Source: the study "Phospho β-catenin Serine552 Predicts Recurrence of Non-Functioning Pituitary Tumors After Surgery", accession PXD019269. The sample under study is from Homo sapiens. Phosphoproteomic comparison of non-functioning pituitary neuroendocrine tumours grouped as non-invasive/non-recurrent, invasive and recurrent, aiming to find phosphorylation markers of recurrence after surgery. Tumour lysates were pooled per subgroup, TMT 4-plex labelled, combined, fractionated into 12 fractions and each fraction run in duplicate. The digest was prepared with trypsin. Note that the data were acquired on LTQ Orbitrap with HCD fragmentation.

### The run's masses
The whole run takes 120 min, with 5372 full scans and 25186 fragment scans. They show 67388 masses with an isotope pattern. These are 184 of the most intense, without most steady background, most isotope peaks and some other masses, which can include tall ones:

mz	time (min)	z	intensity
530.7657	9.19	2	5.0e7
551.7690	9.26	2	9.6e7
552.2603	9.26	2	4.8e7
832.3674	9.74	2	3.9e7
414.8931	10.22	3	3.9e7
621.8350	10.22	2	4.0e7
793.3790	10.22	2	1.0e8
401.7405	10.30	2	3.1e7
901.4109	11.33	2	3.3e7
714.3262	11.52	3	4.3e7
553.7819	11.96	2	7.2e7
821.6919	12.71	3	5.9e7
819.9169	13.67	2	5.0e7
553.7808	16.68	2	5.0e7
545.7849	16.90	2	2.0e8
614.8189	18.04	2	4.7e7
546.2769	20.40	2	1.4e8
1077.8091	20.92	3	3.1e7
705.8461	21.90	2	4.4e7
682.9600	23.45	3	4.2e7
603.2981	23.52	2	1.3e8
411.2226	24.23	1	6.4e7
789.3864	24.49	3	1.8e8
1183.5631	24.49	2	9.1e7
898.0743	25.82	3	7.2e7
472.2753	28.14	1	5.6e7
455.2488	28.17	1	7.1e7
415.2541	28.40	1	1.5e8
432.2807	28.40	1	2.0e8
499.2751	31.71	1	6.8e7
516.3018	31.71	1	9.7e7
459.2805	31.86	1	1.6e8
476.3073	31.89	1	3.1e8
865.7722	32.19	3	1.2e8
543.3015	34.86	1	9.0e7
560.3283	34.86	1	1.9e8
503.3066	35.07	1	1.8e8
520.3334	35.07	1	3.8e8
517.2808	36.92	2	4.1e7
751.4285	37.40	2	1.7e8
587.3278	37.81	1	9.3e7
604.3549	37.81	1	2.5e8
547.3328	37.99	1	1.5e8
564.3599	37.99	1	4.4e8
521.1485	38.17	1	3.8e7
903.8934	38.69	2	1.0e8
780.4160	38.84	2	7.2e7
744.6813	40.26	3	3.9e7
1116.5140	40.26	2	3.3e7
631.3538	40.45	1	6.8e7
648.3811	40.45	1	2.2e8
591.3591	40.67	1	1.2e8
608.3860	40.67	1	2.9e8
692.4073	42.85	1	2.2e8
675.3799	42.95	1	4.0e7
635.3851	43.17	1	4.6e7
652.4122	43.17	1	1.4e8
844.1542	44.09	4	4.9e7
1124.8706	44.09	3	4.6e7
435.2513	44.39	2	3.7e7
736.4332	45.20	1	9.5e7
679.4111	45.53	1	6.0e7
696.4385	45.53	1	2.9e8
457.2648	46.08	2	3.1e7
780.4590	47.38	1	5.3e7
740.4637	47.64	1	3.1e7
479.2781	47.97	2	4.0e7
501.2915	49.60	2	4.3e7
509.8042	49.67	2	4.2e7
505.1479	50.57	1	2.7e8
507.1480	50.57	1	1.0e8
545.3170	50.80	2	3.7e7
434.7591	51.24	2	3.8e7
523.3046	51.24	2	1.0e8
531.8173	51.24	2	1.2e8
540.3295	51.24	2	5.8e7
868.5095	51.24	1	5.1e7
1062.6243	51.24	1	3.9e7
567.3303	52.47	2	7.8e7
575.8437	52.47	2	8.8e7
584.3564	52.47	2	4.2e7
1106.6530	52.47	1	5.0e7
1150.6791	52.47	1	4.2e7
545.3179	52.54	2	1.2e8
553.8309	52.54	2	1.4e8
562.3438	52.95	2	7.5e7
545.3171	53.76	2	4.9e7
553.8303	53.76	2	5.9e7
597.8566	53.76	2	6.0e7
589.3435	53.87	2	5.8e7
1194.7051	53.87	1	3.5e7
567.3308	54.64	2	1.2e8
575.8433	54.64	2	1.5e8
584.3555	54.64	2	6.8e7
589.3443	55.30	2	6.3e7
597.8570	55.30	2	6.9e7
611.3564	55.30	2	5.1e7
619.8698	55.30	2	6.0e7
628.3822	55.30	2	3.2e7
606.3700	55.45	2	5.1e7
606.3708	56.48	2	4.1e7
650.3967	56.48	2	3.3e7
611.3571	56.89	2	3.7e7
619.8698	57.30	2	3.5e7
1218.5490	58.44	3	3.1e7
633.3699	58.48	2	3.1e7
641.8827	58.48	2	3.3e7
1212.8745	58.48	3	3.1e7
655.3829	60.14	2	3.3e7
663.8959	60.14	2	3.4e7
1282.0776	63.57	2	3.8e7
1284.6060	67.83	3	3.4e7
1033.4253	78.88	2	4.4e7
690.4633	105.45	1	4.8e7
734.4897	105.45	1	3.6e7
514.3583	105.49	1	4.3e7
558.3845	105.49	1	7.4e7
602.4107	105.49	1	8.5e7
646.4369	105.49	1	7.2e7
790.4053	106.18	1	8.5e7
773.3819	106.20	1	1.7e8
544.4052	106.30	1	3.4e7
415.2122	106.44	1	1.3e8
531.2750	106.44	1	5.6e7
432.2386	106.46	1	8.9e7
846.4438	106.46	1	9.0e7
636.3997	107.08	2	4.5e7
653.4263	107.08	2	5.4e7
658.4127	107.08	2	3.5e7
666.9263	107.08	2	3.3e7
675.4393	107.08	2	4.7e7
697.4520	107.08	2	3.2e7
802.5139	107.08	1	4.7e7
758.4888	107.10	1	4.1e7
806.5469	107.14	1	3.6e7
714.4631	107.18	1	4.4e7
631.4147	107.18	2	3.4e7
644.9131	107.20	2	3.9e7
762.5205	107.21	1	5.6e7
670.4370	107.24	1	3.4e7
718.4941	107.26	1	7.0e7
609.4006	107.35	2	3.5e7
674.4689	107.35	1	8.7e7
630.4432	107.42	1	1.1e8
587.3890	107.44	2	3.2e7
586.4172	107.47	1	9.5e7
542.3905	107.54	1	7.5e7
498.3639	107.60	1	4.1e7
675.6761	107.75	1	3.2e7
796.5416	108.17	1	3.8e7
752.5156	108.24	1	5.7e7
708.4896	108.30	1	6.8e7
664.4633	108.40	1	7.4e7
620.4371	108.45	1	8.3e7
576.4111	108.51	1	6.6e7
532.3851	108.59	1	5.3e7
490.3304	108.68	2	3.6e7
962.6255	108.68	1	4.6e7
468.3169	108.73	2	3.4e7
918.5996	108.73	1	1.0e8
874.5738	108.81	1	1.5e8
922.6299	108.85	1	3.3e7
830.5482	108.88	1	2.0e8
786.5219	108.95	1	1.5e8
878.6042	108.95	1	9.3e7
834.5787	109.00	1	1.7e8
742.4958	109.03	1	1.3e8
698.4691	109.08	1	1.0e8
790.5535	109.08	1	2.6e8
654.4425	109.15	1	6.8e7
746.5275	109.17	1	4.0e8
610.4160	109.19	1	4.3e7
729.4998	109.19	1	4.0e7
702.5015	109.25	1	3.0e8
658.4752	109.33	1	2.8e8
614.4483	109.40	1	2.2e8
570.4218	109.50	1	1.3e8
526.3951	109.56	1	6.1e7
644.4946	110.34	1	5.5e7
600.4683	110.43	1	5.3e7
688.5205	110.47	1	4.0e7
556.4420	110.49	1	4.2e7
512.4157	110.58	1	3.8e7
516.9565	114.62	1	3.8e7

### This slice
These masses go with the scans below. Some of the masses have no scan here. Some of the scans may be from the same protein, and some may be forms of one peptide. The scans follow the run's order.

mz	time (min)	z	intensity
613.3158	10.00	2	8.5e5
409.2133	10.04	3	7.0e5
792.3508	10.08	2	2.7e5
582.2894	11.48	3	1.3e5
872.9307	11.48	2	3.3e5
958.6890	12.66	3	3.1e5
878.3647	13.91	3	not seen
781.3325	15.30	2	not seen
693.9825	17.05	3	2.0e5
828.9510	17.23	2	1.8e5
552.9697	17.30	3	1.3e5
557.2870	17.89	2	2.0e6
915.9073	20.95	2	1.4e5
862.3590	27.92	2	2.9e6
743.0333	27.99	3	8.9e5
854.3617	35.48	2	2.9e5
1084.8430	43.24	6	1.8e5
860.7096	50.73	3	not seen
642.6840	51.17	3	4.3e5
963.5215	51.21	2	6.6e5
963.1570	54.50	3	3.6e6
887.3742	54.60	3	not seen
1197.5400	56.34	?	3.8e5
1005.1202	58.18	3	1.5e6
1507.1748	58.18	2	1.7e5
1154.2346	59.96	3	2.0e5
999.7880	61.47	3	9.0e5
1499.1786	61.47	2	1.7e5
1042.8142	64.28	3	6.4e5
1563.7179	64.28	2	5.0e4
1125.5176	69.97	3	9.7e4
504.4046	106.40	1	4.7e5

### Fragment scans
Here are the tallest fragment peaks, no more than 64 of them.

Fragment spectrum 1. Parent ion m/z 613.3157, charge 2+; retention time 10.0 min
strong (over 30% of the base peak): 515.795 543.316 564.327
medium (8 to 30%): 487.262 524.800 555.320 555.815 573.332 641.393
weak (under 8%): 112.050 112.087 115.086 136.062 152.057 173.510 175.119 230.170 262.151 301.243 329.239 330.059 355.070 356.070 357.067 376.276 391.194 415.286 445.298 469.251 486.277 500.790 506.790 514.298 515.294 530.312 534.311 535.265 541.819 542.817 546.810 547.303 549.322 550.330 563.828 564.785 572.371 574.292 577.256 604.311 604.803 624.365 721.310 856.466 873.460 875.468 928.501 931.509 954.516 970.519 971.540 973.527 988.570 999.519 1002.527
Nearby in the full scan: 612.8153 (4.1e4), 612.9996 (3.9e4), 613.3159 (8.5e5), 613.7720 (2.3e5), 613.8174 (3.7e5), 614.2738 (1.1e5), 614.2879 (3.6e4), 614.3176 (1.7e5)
Candidate peptides:
1. (+229.16)-VSRS(+79.97)PGASR, probability 0.90
2. (+229.16)-VS(+79.97)RSPGASR, probability 0.05
Localization is not certain.
From: Splicing factor, suppressor of white-apricot homolog (SFSWAP, Q12872)
Ions assigned (top candidate):
175.119	y1
262.151	y2
487.262	y5
329.239	b1
572.371	b3
469.251	y5-H2O
641.393	b4-H3PO4
301.243	a1
564.327	precursor-H3PO4++
604.311	precursor-H2O++
604.803	precursor-NH3++
112.087	immonium R-NH3
230.170	tag ion

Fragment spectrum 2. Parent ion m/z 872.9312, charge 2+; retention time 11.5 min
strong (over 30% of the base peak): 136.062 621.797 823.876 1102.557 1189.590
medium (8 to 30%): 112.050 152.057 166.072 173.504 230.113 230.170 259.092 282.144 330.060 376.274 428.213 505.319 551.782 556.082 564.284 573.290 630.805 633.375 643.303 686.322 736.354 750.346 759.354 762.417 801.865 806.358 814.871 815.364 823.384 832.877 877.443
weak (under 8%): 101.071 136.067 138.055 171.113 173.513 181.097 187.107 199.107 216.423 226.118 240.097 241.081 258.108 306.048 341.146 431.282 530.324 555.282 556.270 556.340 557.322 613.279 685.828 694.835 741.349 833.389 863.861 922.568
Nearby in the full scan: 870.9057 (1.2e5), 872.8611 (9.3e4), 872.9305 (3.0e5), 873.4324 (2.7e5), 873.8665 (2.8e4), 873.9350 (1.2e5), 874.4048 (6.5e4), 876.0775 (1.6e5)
Candidate peptides:
1. PTTQQSPQDEQEK(+229.16), probability 0.99
From: Vacuolar protein sorting-associated protein 35 (VPS35, Q96QK1)
Ions assigned:
376.274	y1
505.319	y2
633.375	y3
762.417	y4
877.443	y5
1102.557	y7
551.782	y7++
1189.590	y8
199.107	b2
428.213	b4
556.270	b5
643.303	b6
181.097	b2-H2O
282.144	b3-H2O
171.113	a2
341.146	internal-PQD
101.071	immonium Q
230.170	tag ion

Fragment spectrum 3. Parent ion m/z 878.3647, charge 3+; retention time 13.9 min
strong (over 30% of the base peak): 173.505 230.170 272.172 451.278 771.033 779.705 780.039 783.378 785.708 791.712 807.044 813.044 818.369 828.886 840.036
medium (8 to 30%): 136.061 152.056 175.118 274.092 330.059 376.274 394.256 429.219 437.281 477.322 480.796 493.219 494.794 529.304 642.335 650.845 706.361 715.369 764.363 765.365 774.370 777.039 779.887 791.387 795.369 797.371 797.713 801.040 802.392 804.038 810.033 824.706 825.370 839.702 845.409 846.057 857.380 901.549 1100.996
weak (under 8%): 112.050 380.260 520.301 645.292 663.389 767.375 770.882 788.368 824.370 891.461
Candidate peptides:
1. (+229.16)-K(+229.16)AENSS(+79.97)NEEETSS(+79.97)EGNM(+15.99)R, probability 0.35
2. (+229.16)-K(+229.16)AENSS(+79.97)NEEETS(+79.97)SEGNM(+15.99)R, probability 0.35
3. (+229.16)-K(+229.16)AENSS(+79.97)NEEET(+79.97)SSEGNM(+15.99)R, probability 0.20
Localization is not certain.
From: SPARC-like protein 1 (SPARCL1, Q14515)
Ions assigned (top candidate):
175.118	y1
493.219	y4
394.256	b3++
901.549	b4
451.278	b4++
494.794	b5++
764.363	b9++
828.886	b10++
429.219	y4-CH4SO
529.304	b6-H3PO4++
650.845	b8-H3PO4++
715.369	b9-H3PO4++
779.887	b10-H3PO4++
230.170	tag ion

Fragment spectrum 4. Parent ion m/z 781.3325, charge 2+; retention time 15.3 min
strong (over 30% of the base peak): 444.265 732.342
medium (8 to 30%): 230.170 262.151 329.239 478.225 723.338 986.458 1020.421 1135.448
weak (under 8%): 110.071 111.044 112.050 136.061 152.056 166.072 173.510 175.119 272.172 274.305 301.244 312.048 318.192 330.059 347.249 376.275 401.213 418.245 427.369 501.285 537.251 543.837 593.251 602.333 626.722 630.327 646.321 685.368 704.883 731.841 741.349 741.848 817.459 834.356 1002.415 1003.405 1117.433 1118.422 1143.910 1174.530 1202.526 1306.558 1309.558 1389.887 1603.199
Candidate peptides:
1. (+229.16)-VDGETAS(+79.97)DSESR, probability 0.50
2. (+229.16)-VDGET(+79.97)ASDSESR, probability 0.45
Localization is not certain.
From: Phosphatidate cytidylyltransferase 2 (CDS2, O95674)
Ions assigned (top candidate):
175.119	y1
262.151	y2
478.225	y4
593.251	y5
329.239	b1
444.265	b2
501.285	b3
630.327	b4
834.356	y8-H3PO4
1020.421	y10-H3PO4
1135.448	y11-H3PO4
986.458	b8-H3PO4
1202.526	b10-H3PO4
301.244	a1
602.333	a4
732.342	precursor-H3PO4++
230.170	tag ion

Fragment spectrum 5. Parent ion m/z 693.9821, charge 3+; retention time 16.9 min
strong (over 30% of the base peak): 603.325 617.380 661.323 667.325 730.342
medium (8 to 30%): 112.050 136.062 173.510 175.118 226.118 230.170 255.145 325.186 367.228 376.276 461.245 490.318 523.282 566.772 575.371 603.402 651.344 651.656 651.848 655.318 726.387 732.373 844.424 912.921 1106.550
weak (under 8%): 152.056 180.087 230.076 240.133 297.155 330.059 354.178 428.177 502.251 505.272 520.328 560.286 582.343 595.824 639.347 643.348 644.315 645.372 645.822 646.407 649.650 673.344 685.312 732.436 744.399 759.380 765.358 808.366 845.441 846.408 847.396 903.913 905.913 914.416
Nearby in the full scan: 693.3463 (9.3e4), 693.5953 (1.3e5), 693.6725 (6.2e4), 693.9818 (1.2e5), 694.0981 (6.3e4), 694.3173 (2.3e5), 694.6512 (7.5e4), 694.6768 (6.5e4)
Candidate peptides:
1. (+229.16)-HSS(+79.97)PTEERDEPAYPR, probability 0.85
2. (+229.16)-HS(+79.97)SPTEERDEPAYPR, probability 0.10
Localization is not certain.
From: Mitogen-activated protein kinase kinase kinase 4 (MAP3K4, Q9Y6R4)
Ions assigned (top candidate):
175.118	y1
603.325	y5
732.373	y6
847.396	y7
502.251	y8++
566.772	y9++
730.342	y12++
367.228	b1
255.145	y2-NH3
808.366	y14-H3PO4++
523.282	b3-H3PO4
661.323	precursor-H3PO4+++
230.170	tag ion

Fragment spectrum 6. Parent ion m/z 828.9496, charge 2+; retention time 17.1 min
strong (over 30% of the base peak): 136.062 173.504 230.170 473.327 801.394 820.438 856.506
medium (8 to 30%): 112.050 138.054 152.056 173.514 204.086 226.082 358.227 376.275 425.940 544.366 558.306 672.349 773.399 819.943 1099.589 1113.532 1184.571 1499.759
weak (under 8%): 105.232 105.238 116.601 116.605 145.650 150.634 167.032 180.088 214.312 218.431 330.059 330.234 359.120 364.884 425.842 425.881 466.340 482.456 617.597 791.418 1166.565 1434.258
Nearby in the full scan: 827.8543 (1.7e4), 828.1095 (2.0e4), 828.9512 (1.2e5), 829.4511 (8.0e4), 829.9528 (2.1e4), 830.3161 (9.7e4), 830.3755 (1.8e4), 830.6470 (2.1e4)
Candidate peptides:
1. (+229.16)-QAENEPQSAPK(+229.16), probability 0.99
From: Secretogranin-2 (SCG2, P13521)
Ions assigned:
376.275	y1
473.327	y2
544.366	y3
856.506	y6
1099.589	y8
358.227	b1
558.306	b3
672.349	b4
801.394	b5
1113.532	b8
1184.571	b9
1166.565	b9-H2O
330.234	a1
773.399	a5
819.943	precursor-H2O++
820.438	precursor-NH3++
230.170	tag ion

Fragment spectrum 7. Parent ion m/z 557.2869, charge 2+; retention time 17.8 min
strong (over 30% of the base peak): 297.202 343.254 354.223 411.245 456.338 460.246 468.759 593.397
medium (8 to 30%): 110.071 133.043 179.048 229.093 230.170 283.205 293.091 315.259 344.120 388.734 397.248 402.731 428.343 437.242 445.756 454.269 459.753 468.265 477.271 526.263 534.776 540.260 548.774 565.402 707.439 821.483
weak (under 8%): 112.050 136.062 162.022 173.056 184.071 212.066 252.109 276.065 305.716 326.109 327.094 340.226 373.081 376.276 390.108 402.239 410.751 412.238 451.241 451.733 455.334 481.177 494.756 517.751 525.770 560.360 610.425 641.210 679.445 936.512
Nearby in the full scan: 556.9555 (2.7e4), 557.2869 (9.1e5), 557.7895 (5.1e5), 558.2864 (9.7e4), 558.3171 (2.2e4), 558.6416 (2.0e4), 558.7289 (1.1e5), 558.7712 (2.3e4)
Candidate peptides:
1. (+229.16)-IIHNNNC(+57.02), probability 0.98
From: Prolactin (PRL, P01236)
Ions assigned:
179.048	y1
293.091	y2
343.254	b1
456.338	b2
593.397	b3
707.439	b4
354.223	b4++
821.483	b5
411.245	b5++
468.265	b6++
276.065	y2-NH3
390.108	y3-NH3
641.210	y5-NH3
402.239	b5-H2O++
402.731	b5-NH3++
459.753	b6-NH3++
315.259	a1
428.343	a2
565.402	a3
679.445	a4
548.774	precursor-NH3++
229.093	internal-NN
252.109	internal-HN
110.071	immonium H
133.043	immonium C(cam)
230.170	tag ion

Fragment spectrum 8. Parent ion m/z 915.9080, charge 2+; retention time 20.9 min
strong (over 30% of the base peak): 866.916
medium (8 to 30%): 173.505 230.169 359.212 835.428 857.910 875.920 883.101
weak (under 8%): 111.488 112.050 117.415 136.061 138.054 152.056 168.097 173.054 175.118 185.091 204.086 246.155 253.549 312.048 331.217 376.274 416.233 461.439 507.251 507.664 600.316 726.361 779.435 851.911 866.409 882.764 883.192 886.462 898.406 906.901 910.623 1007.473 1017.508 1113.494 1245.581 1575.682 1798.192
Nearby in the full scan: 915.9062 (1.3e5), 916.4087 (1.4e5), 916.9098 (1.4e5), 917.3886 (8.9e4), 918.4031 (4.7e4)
Candidate peptides:
1. (+229.16)-EGPSGS(+79.97)GDSQLSASSR, probability 0.95
From: General transcription factor 3C polypeptide 1 (GTF3C1, Q12789)
Ions assigned:
175.118	y1
507.251	y5
835.428	y8
1007.473	y10
359.212	b1
416.233	b2
600.316	b4
726.361	b6-H3PO4
898.406	b8-H3PO4
1113.494	b10-H3PO4
331.217	a1
866.916	precursor-H3PO4++
906.901	precursor-H2O++
173.054	internal-GD
185.091	internal-PS
230.169	tag ion

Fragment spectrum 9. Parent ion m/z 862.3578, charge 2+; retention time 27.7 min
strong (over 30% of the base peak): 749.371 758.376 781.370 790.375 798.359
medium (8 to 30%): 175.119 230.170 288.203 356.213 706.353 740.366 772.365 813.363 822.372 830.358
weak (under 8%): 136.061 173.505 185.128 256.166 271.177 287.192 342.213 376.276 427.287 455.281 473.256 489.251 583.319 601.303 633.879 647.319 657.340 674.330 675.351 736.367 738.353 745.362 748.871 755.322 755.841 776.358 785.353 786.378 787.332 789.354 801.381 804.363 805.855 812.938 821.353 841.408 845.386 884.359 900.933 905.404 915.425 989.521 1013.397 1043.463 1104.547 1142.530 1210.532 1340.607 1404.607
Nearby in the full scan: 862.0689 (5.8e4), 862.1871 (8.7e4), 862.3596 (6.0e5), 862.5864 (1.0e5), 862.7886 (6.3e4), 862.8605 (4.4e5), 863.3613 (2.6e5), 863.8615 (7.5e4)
Candidate peptides:
1. (+229.16)-GS(+79.97)VSDEEM(+15.99)M(+15.99)ELR, probability 0.95
From: Plastin-2 (LCP1, P13796)
Ions assigned:
175.119	y1
288.203	y2
287.192	b1
755.322	b5
884.359	b6
1013.397	b7
271.177	y2-NH3
647.319	y5-CH4SO
776.358	y6-CH4SO
905.404	y7-CH4SO
356.213	b2-H3PO4
455.281	b3-H3PO4
657.340	b5-H3PO4
786.378	b6-H3PO4
915.425	b7-H3PO4
813.363	precursor-H3PO4++
830.358	precursor-CH4SO++
230.170	tag ion

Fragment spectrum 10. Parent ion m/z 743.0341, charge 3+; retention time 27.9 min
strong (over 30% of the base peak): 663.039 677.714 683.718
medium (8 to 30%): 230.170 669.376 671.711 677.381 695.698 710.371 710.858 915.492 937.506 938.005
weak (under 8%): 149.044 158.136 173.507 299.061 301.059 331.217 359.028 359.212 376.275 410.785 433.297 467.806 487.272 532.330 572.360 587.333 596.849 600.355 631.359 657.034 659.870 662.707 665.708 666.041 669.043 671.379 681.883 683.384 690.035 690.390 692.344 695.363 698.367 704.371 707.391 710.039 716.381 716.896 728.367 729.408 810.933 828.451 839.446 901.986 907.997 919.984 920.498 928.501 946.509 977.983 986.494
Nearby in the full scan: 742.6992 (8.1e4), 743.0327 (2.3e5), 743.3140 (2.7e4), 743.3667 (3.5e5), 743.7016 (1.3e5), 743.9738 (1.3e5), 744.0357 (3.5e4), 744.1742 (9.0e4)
Candidate peptides:
1. (+229.16)-EQLS(+79.97)TS(+79.97)EENSK(+229.16)K(+229.16), probability 0.95
From: Alpha-S2-casein (CSN1S2, P02663, Bos taurus), a common contaminant
Ions assigned:
376.275	y1
410.785	y3++
467.806	y4++
532.330	y5++
596.849	y6++
359.212	b1
487.272	b2
600.355	b3
631.359	y7-H3PO4++
681.883	y8-H3PO4++
669.376	b4-H3PO4
331.217	a1
572.360	a3
710.371	precursor-H3PO4+++
230.170	tag ion

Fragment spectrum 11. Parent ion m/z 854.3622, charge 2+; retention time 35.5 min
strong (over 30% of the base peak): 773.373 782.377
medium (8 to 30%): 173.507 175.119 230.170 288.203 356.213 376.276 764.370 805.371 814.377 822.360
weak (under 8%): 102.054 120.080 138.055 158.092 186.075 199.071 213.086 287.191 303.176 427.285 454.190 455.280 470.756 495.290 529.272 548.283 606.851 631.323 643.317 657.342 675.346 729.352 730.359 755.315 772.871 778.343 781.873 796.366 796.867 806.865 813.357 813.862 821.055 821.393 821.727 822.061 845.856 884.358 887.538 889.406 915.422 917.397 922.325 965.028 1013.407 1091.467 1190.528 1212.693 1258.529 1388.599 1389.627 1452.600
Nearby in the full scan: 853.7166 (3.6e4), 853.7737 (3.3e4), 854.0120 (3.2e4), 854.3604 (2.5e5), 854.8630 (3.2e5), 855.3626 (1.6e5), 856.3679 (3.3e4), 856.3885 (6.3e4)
Relative to scan 9, this peptide measures about 15.99 Da lighter. The peaks in common include that scan's b1, b5, b6, b7, y1 and y2.
Candidate peptides:
1. (+229.16)-GS(+79.97)VSDEEM(+15.99)MELR, probability 0.95
From: Plastin-2 (LCP1, P13796)
Ions assigned:
175.119	y1
288.203	y2
548.283	y4
287.191	b1
454.190	b2
755.315	b5
884.358	b6
1013.407	b7
158.092	y1-NH3
631.323	y5-CH4SO
889.406	y7-CH4SO
1091.467	y9-CH4SO
1190.528	y10-CH4SO
356.213	b2-H3PO4
455.280	b3-H3PO4
657.342	b5-H3PO4
915.422	b7-H3PO4
805.371	precursor-H3PO4++
822.360	precursor-CH4SO++
845.856	precursor-NH3++
102.054	immonium E
230.170	tag ion

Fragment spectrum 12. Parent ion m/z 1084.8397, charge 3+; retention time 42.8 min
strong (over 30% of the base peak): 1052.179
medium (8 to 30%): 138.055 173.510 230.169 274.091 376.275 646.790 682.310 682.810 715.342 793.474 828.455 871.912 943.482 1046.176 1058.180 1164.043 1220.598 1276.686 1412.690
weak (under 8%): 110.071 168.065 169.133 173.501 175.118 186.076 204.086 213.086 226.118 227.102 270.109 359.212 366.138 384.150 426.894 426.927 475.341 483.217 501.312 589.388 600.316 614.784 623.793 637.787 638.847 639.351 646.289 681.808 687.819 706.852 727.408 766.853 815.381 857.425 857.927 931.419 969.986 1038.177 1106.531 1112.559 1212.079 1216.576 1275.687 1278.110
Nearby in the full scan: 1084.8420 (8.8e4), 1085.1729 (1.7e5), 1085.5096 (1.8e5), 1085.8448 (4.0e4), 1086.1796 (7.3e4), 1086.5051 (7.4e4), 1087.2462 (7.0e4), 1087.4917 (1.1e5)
Candidate peptides:
1. (+229.16)-ETAS(+79.97)DSESRAESAPLPVSADDTPEVLNR, probability 0.80
2. (+229.16)-ET(+79.97)ASDSESRAESAPLPVSADDTPEVLNR, probability 0.15
Localization is not certain.
From: Phosphatidate cytidylyltransferase 2 (CDS2, O95674)
Ions assigned (top candidate):
175.118	y1
501.312	y4
727.408	y6
828.455	y7
943.482	y8
1216.576	y11
1412.690	y13
706.852	y13++
1112.559	y21++
1220.598	y23++
1278.110	y24++
359.212	b1
1212.079	y23-NH3++
600.316	b4-H3PO4
715.342	b5-H3PO4
931.419	b7-H3PO4
687.819	b11-H3PO4++
766.853	b13-H3PO4++
815.381	b14-H3PO4++
969.986	b17-H3PO4++
1106.531	b20-H3PO4++
1164.043	b21-H3PO4++
1052.179	precursor-H3PO4+++
227.102	internal-PE
230.169	tag ion

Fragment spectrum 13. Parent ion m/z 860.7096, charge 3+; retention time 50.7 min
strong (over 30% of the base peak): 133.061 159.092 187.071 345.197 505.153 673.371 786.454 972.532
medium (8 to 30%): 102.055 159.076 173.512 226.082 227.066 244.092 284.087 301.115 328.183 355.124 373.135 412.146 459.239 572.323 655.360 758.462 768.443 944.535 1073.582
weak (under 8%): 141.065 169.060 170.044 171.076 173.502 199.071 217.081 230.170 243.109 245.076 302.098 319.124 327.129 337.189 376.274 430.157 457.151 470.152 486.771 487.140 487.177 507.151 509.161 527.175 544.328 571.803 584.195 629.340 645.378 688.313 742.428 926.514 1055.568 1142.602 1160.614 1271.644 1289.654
Candidate peptides:
1. (+229.16)-DNLTLWTSENQGDEGDAGEGEN, probability 0.99
From: 14-3-3 protein beta/alpha (YWHAB, P31946)
Ions assigned:
133.061	y1
319.124	y3
345.197	b1
459.239	b2
572.323	b3
673.371	b4
786.454	b5
972.532	b6
1073.582	b7
1160.614	b8
1289.654	b9
244.092	y2-H2O
245.076	y2-NH3
301.115	y3-H2O
302.098	y3-NH3
430.157	y4-H2O
487.177	y5-H2O
655.360	b4-H2O
768.443	b5-H2O
1055.568	b7-H2O
1142.602	b8-H2O
1271.644	b9-H2O
544.328	a3
645.378	a4
758.462	a5
944.535	a6
159.076	internal-EG-CO
169.060	internal-EG-H2O
187.071	internal-EG
199.071	internal-SE-H2O
217.081	internal-SE
243.109	internal-NQ
373.135	internal-EGDA
102.055	immonium E
159.092	immonium W
230.170	tag ion

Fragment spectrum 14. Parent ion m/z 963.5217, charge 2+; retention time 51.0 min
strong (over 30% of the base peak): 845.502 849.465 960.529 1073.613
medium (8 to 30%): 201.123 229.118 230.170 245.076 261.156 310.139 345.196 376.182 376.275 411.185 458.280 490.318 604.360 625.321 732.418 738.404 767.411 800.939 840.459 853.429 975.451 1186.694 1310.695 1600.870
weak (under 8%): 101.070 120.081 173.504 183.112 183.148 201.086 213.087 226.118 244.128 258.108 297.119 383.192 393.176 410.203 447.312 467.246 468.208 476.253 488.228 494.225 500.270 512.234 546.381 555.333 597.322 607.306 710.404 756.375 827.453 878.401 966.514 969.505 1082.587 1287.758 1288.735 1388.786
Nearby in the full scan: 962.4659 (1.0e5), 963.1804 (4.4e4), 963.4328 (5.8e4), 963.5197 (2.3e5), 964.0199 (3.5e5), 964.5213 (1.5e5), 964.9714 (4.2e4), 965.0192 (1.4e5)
Candidate peptides:
1. DLPPDTTLLDLQNNK(+229.16), probability 0.99
From: Decorin (DCN, P07585)
Ions assigned:
376.275	y1
490.318	y2
604.360	y3
732.418	y4
845.502	y5
960.529	y6
1073.613	y7
1186.694	y8
1388.786	y10
1600.870	y12
800.939	y12++
849.465	y13++
229.118	b2
853.429	b8
966.514	b9
840.459	y13-H2O++
201.123	a2
213.087	internal-PD
310.139	internal-PPD
411.185	internal-PPDT
512.234	internal-PPDTT
625.321	internal-PPDTTL
101.070	immonium Q
230.170	tag ion

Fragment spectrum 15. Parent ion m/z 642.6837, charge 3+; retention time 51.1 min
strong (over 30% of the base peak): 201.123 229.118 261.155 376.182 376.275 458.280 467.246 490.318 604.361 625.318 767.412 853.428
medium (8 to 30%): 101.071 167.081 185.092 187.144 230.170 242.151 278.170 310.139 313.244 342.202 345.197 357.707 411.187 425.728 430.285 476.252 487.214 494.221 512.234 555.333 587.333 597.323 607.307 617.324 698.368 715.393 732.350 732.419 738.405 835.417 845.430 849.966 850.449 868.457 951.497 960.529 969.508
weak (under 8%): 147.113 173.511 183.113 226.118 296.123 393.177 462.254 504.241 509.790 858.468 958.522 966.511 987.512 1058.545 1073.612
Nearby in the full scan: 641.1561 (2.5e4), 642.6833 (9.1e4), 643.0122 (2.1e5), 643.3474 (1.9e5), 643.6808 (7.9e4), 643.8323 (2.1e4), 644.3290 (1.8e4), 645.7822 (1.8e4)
The same neutral mass as scan 14, in a different charge state and at about the same time. Recurring here: that scan's b8, b9, y1, y2, y3, y4, y6 and y7.
Candidate peptides:
1. DLPPDTTLLDLQNNK(+229.16), probability 0.99
From: Decorin (DCN, P07585)
Ions assigned:
376.275	y1
490.318	y2
604.361	y3
732.419	y4
960.529	y6
1073.612	y7
229.118	b2
853.428	b8
966.511	b9
587.333	y3-NH3
715.393	y4-NH3
835.417	b8-H2O
201.123	a2
310.139	internal-PPD
342.202	internal-LLD
411.187	internal-PPDT
512.234	internal-PPDTT
625.318	internal-PPDTTL
101.071	immonium Q
230.170	tag ion

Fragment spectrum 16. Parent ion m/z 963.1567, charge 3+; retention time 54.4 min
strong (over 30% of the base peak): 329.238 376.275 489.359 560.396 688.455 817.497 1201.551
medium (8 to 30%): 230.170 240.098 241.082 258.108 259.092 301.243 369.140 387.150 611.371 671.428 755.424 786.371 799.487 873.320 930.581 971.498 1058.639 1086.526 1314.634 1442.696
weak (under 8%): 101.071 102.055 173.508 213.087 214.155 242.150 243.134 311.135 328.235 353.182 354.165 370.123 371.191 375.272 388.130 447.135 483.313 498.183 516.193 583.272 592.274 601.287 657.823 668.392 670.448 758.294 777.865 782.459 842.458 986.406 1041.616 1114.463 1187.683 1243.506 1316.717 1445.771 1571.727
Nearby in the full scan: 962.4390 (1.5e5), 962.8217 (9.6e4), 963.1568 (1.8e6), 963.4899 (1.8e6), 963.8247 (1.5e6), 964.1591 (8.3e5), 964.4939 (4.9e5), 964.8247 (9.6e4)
Candidate peptides:
1. (+229.16)-VPGQGSSEDDLQEEEQIEQAIK(+229.16), probability 0.99
From: Secretogranin-2 (SCG2, P13521)
Ions assigned:
376.275	y1
489.359	y2
560.396	y3
688.455	y4
817.497	y5
930.581	y6
1058.639	y7
1187.683	y8
1316.717	y9
1445.771	y10
329.238	b1
483.313	b3
611.371	b4
668.392	b5
755.424	b6
842.458	b7
971.498	b8
1086.526	b9
1201.551	b10
1314.634	b11
1442.696	b12
1571.727	b13
670.448	y4-H2O
671.428	y4-NH3
799.487	y5-H2O
1041.616	y7-NH3
301.243	a1
214.155	internal-LQ-CO
240.098	internal-QE-H2O
241.082	internal-EE-H2O
242.150	internal-LQ
243.134	internal-IE
258.108	internal-QE
259.092	internal-EE
353.182	internal-LQE-H2O
369.140	internal-QEE-H2O
371.191	internal-LQE
387.150	internal-QEE
447.135	internal-SEDD
516.193	internal-QEEE
101.071	immonium Q
102.055	immonium E
230.170	tag ion

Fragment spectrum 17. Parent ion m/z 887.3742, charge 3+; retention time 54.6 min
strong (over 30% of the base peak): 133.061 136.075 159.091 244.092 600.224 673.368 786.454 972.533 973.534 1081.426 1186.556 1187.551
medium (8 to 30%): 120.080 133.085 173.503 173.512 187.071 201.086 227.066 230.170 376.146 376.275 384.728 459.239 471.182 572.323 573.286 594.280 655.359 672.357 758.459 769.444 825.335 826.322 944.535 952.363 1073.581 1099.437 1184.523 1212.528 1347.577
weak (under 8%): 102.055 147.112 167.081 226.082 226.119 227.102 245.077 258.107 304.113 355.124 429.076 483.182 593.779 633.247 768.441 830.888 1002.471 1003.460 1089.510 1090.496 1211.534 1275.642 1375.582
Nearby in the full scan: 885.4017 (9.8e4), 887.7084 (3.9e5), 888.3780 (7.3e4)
Compared with scan 13, the neutral mass is about 79.99 Da heavier. Shared peaks include that scan's b2, b3, b4, b5, b6, b7 and y1.
Candidate peptides:
1. (+229.16)-DNLTLWTS(+79.97)ENQGDEGDAGEGEN, probability 0.80
From: 14-3-3 protein beta/alpha (YWHAB, P31946), if the peptide is right
Ions assigned:
133.061	y1
459.239	b2
572.323	b3
673.368	b4
786.454	b5
972.533	b6
1073.581	b7
244.092	y2-H2O
245.077	y2-NH3
655.359	b4-H2O
768.441	b5-H2O
758.459	a5
944.535	a6
258.107	internal-AGE
102.055	immonium E
159.091	immonium W
230.170	tag ion
973.534	b6 13C

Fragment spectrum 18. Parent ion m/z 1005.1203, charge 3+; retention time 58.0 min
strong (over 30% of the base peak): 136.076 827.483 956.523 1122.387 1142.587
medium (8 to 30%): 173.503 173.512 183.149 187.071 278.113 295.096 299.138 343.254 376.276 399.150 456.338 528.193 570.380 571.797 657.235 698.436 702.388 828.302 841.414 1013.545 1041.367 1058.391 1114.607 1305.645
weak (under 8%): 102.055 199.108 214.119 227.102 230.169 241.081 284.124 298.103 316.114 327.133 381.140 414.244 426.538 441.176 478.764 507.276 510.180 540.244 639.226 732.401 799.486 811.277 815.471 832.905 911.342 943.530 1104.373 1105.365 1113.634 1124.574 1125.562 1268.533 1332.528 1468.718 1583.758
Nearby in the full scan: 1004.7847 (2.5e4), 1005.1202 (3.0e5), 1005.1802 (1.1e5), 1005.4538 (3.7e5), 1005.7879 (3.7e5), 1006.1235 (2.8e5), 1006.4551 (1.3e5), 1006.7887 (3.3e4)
Candidate peptides:
1. (+229.16)-LLNQEEGEYYNVPIPEGDEEGNM(+15.99)E, probability 0.98
From: Protein kinase C alpha type (PRKCA, P17252)
Ions assigned:
295.096	y2
1122.387	y10
1332.528	y12
343.254	b1
456.338	b2
570.380	b3
698.436	b4
827.483	b5
956.523	b6
1013.545	b7
1142.587	b8
1305.645	b9
1468.718	b10
1058.391	y10-CH4SO
1104.373	y10-H2O
1105.365	y10-NH3
1268.533	y12-CH4SO
1124.574	b8-H2O
1125.562	b8-NH3
799.486	a5
187.071	internal-EG
199.108	internal-PE-CO
214.119	internal-NV
227.102	internal-PE
278.113	internal-YN
284.124	internal-PEG
298.103	internal-EEG-H2O
299.138	internal-YY-CO
316.114	internal-EEG
327.133	internal-YY
399.150	internal-PEGD
441.176	internal-YYN
528.193	internal-PEGDE
540.244	internal-YYNV
657.235	internal-PEGDEE
102.055	immonium E
136.076	immonium Y
230.169	tag ion

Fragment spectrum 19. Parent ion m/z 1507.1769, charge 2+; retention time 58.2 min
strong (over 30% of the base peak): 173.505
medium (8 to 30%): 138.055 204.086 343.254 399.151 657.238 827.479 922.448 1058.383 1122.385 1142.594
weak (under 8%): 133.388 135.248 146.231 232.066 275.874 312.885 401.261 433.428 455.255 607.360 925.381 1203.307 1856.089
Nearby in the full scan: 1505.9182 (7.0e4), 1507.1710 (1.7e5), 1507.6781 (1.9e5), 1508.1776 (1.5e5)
Candidate peptides:
1. (+229.16)-LLNQEEGEYYNVPIPEGDEEGNM(+15.99)E, probability 0.50
2. (+229.16)-LLNQEEGEYYNVPIP(+15.99)EGDEEGNME, probability 0.10
Localization is not certain.
From: Protein kinase C alpha type (PRKCA, P17252), if the peptide is right
Ions assigned (top candidate):
1122.385	y10
343.254	b1
827.479	b5
1142.594	b8

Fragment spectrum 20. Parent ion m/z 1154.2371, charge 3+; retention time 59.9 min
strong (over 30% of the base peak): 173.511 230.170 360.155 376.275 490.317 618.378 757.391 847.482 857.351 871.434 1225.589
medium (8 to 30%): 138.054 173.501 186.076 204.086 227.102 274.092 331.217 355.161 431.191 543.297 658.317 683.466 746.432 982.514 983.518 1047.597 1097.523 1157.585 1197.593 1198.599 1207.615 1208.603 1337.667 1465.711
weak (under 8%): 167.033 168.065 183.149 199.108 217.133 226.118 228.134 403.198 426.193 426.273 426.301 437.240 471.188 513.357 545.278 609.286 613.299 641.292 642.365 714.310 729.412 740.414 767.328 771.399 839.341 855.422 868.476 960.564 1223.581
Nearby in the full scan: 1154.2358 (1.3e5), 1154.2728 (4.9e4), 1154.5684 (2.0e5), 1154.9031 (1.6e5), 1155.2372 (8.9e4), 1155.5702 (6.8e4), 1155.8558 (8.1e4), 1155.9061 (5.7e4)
Candidate peptides:
1. (+229.16)-TPDVDNPEQPFDALNIEEC(+57.02)SLTQQNK(+229.16), probability 0.99
From: DmX-like protein 1 (DMXL1, Q9Y485)
Ions assigned:
376.275	y1
490.317	y2
618.378	y3
746.432	y4
847.482	y5
960.564	y6
1047.597	y7
1465.711	y10
331.217	b1
543.297	b3
642.365	b4
757.391	b5
871.434	b6
1097.523	b8
1225.589	b9
729.412	y4-NH3
1197.593	a9
199.108	internal-PE-CO
226.118	internal-QP
227.102	internal-PE
228.134	internal-LN
355.161	internal-PEQ
360.155	internal-PFD
431.191	internal-PFDA
658.317	internal-PFDALN
714.310	internal-PEQPFD
230.170	tag ion
1198.599	a9 13C

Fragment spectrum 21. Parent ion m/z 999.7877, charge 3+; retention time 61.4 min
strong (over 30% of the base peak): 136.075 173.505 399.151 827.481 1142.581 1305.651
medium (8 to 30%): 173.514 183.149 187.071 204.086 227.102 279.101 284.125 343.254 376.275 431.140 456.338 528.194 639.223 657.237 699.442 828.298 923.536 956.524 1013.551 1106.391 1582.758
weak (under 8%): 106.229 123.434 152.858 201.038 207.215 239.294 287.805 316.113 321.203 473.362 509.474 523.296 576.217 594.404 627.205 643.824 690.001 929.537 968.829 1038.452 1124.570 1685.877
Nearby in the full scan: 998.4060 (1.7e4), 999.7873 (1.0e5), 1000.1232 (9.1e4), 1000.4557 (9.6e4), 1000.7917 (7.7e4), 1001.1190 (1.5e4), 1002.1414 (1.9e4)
Relative to scan 18, the neutral mass is about 16.00 Da lighter. Recurring here: scan 18's b1, b2, b5, b6, b7, b8 and b9. Moved by the same mass: that scan's y2 to 279.101, y10 to 1106.391.
Candidate peptides:
1. (+229.16)-LLNQEEGEYYNVPIPEGDEEGNME, probability 0.90
From: Protein kinase C alpha type (PRKCA, P17252)
Ions assigned:
279.101	y2
1106.391	y10
343.254	b1
456.338	b2
827.481	b5
956.524	b6
1013.551	b7
1142.581	b8
1305.651	b9
1582.758	b11
1124.570	b8-H2O
187.071	internal-EG
227.102	internal-PE
284.125	internal-PEG
316.113	internal-EEG
399.151	internal-PEGD
431.140	internal-EGDE
528.194	internal-PEGDE
657.237	internal-PEGDEE
136.075	immonium Y

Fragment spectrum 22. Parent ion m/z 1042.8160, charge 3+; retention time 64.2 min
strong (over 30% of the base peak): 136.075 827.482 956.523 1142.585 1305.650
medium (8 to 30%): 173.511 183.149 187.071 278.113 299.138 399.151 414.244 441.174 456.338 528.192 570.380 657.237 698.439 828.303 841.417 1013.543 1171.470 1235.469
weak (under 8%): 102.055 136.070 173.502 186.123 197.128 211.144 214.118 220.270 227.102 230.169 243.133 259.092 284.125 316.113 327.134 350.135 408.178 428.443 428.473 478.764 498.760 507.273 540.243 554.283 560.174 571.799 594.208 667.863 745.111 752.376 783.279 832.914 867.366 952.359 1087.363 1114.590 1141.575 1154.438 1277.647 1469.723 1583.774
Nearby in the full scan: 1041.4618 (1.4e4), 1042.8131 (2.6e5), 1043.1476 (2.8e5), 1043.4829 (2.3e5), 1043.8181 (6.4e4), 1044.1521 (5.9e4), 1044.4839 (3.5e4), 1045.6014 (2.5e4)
Compared with scan 18, the neutral mass is about 113.09 Da heavier. Recurring here: that scan's b2, b3, b4, b5, b6, b7, b8 and b9. Moved by the same mass: scan 18's y2 to 408.178 (y3 here), y10 to 1235.469 (y11 here).
Candidate peptides:
1. (+229.16)-LLNQEEGEYYNVPIPEGDEEGNM(+15.99)EL, probability 0.90
From: Protein kinase C alpha type (PRKCA, P17252)
Ions assigned:
408.178	y3
952.359	y8
1235.469	y11
456.338	b2
570.380	b3
698.439	b4
827.482	b5
956.523	b6
1013.543	b7
1142.585	b8
1305.650	b9
243.133	y2-H2O
1171.470	y11-CH4SO
1114.590	a8
1277.647	a9
183.149	internal-PI-CO
186.123	internal-NV-CO
187.071	internal-EG
197.128	internal-VP
211.144	internal-PI
214.118	internal-NV
227.102	internal-PE
259.092	internal-EE
278.113	internal-YN
284.125	internal-PEG
299.138	internal-YY-CO
316.113	internal-EEG
327.134	internal-YY
350.135	internal-GEY
399.151	internal-PEGD
441.174	internal-YYN
528.192	internal-PEGDE
540.243	internal-YYNV
657.237	internal-PEGDEE
102.055	immonium E
136.075	immonium Y
230.169	tag ion

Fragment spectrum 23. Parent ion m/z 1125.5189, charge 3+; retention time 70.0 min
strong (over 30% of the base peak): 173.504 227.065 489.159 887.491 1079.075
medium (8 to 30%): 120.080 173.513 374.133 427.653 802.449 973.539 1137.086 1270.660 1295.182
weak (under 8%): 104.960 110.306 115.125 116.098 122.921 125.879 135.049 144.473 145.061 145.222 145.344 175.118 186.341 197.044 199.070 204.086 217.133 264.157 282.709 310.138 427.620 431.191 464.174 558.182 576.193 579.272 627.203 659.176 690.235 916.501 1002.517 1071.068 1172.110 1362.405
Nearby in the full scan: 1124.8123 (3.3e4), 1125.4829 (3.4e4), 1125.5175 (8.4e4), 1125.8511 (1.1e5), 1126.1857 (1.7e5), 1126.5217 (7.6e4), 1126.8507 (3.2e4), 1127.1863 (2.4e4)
Candidate peptides:
1. (+42.01)-S(+79.97)DFDSNPFADPDLNNPFK(+229.16)DPSVTQVTR, probability 0.90
From: Secretory carrier-associated membrane protein 1 (SCAMP1, O15126)
Ions assigned:
175.118	y1
887.491	y8
1002.517	y9
802.449	y12++
916.501	y14++
1079.075	y17++
1172.110	y19++
227.065	b2-H3PO4
374.133	b3-H3PO4
489.159	b4-H3PO4
576.193	b5-H3PO4
690.235	b6-H3PO4
431.191	internal-PFAD
464.174	internal-FDSN
120.080	immonium F

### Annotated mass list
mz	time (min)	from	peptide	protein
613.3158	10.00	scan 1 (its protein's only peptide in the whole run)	(+229.16)-VSRS(+79.97)PGASR (site uncertain)	SFSWAP (rests on one peptide)
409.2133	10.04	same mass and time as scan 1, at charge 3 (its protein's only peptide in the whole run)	(+229.16)-VSRS(+79.97)PGASR (site uncertain)	SFSWAP (rests on one peptide)
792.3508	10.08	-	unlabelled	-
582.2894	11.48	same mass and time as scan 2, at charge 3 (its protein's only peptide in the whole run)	PTTQQSPQDEQEK(+229.16)	VPS35 (rests on one peptide)
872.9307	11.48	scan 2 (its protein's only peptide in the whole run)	PTTQQSPQDEQEK(+229.16)	VPS35 (rests on one peptide)
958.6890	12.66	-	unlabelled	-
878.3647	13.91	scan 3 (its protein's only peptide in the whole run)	(+229.16)-K(+229.16)AENSS(+79.97)NEEETSS(+79.97)EGNM(+15.99)R (site uncertain)	SPARCL1 (rests on one peptide)
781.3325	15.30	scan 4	(+229.16)-VDGETAS(+79.97)DSESR (site uncertain)	CDS2
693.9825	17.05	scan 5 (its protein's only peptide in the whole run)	(+229.16)-HSS(+79.97)PTEERDEPAYPR (site uncertain)	MAP3K4 (rests on one peptide)
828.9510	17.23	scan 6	(+229.16)-QAENEPQSAPK(+229.16)	SCG2
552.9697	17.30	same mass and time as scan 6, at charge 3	(+229.16)-QAENEPQSAPK(+229.16)	SCG2
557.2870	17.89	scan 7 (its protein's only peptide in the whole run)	(+229.16)-IIHNNNC(+57.02)	PRL (rests on one peptide)
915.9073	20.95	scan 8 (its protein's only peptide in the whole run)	(+229.16)-EGPSGS(+79.97)GDSQLSASSR	GTF3C1 (rests on one peptide)
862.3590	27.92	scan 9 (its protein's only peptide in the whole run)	(+229.16)-GS(+79.97)VSDEEM(+15.99)M(+15.99)ELR	LCP1 (rests on one peptide)
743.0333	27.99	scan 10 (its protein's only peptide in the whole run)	(+229.16)-EQLS(+79.97)TS(+79.97)EENSK(+229.16)K(+229.16)	CSN1S2 of Bos taurus, a contaminant (rests on one peptide)
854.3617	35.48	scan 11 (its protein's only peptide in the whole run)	(+229.16)-GS(+79.97)VSDEEM(+15.99)MELR	LCP1 (rests on one peptide)
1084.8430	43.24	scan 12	(+229.16)-ETAS(+79.97)DSESRAESAPLPVSADDTPEVLNR (site uncertain)	CDS2
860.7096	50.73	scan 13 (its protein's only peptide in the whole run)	(+229.16)-DNLTLWTSENQGDEGDAGEGEN	YWHAB (rests on one peptide)
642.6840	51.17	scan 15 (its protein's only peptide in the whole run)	DLPPDTTLLDLQNNK(+229.16)	DCN (rests on one peptide)
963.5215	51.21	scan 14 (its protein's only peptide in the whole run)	DLPPDTTLLDLQNNK(+229.16)	DCN (rests on one peptide)
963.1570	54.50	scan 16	(+229.16)-VPGQGSSEDDLQEEEQIEQAIK(+229.16)	SCG2
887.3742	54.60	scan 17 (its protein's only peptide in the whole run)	(+229.16)-DNLTLWTS(+79.97)ENQGDEGDAGEGEN (uncertain)	YWHAB, if the peptide is right (rests on one peptide)
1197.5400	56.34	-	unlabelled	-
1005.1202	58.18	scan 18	(+229.16)-LLNQEEGEYYNVPIPEGDEEGNM(+15.99)E	PRKCA
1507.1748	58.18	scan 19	(+229.16)-LLNQEEGEYYNVPIPEGDEEGNM(+15.99)E (only a guess)	PRKCA, if the peptide is right
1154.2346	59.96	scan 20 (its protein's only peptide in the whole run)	(+229.16)-TPDVDNPEQPFDALNIEEC(+57.02)SLTQQNK(+229.16)	DMXL1 (rests on one peptide)
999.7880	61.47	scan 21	(+229.16)-LLNQEEGEYYNVPIPEGDEEGNME	PRKCA
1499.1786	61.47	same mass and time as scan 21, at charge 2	(+229.16)-LLNQEEGEYYNVPIPEGDEEGNME	PRKCA
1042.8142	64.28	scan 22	(+229.16)-LLNQEEGEYYNVPIPEGDEEGNM(+15.99)EL	PRKCA
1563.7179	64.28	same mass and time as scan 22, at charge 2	(+229.16)-LLNQEEGEYYNVPIPEGDEEGNM(+15.99)EL	PRKCA
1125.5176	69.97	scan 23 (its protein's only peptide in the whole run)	(+42.01)-S(+79.97)DFDSNPFADPDLNNPFK(+229.16)DPSVTQVTR	SCAMP1 (rests on one peptide)
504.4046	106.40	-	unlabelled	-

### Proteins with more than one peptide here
- Scans 4 and 12: 2 peptides of Phosphatidate cytidylyltransferase 2 (CDS2, O95674). These scans cover residues 27-57 of its 445 residues.
- Scans 6 and 16: 2 peptides of Secretogranin-2 (SCG2, P13521). These scans cover residues 120-130 and 527-548 of its 617 residues.
- Scans 18, 21 and 22: 2 peptides of Protein kinase C alpha type (PRKCA, P17252). These scans cover residues 277-301 of its 672 residues. Scan 19 may belong here too.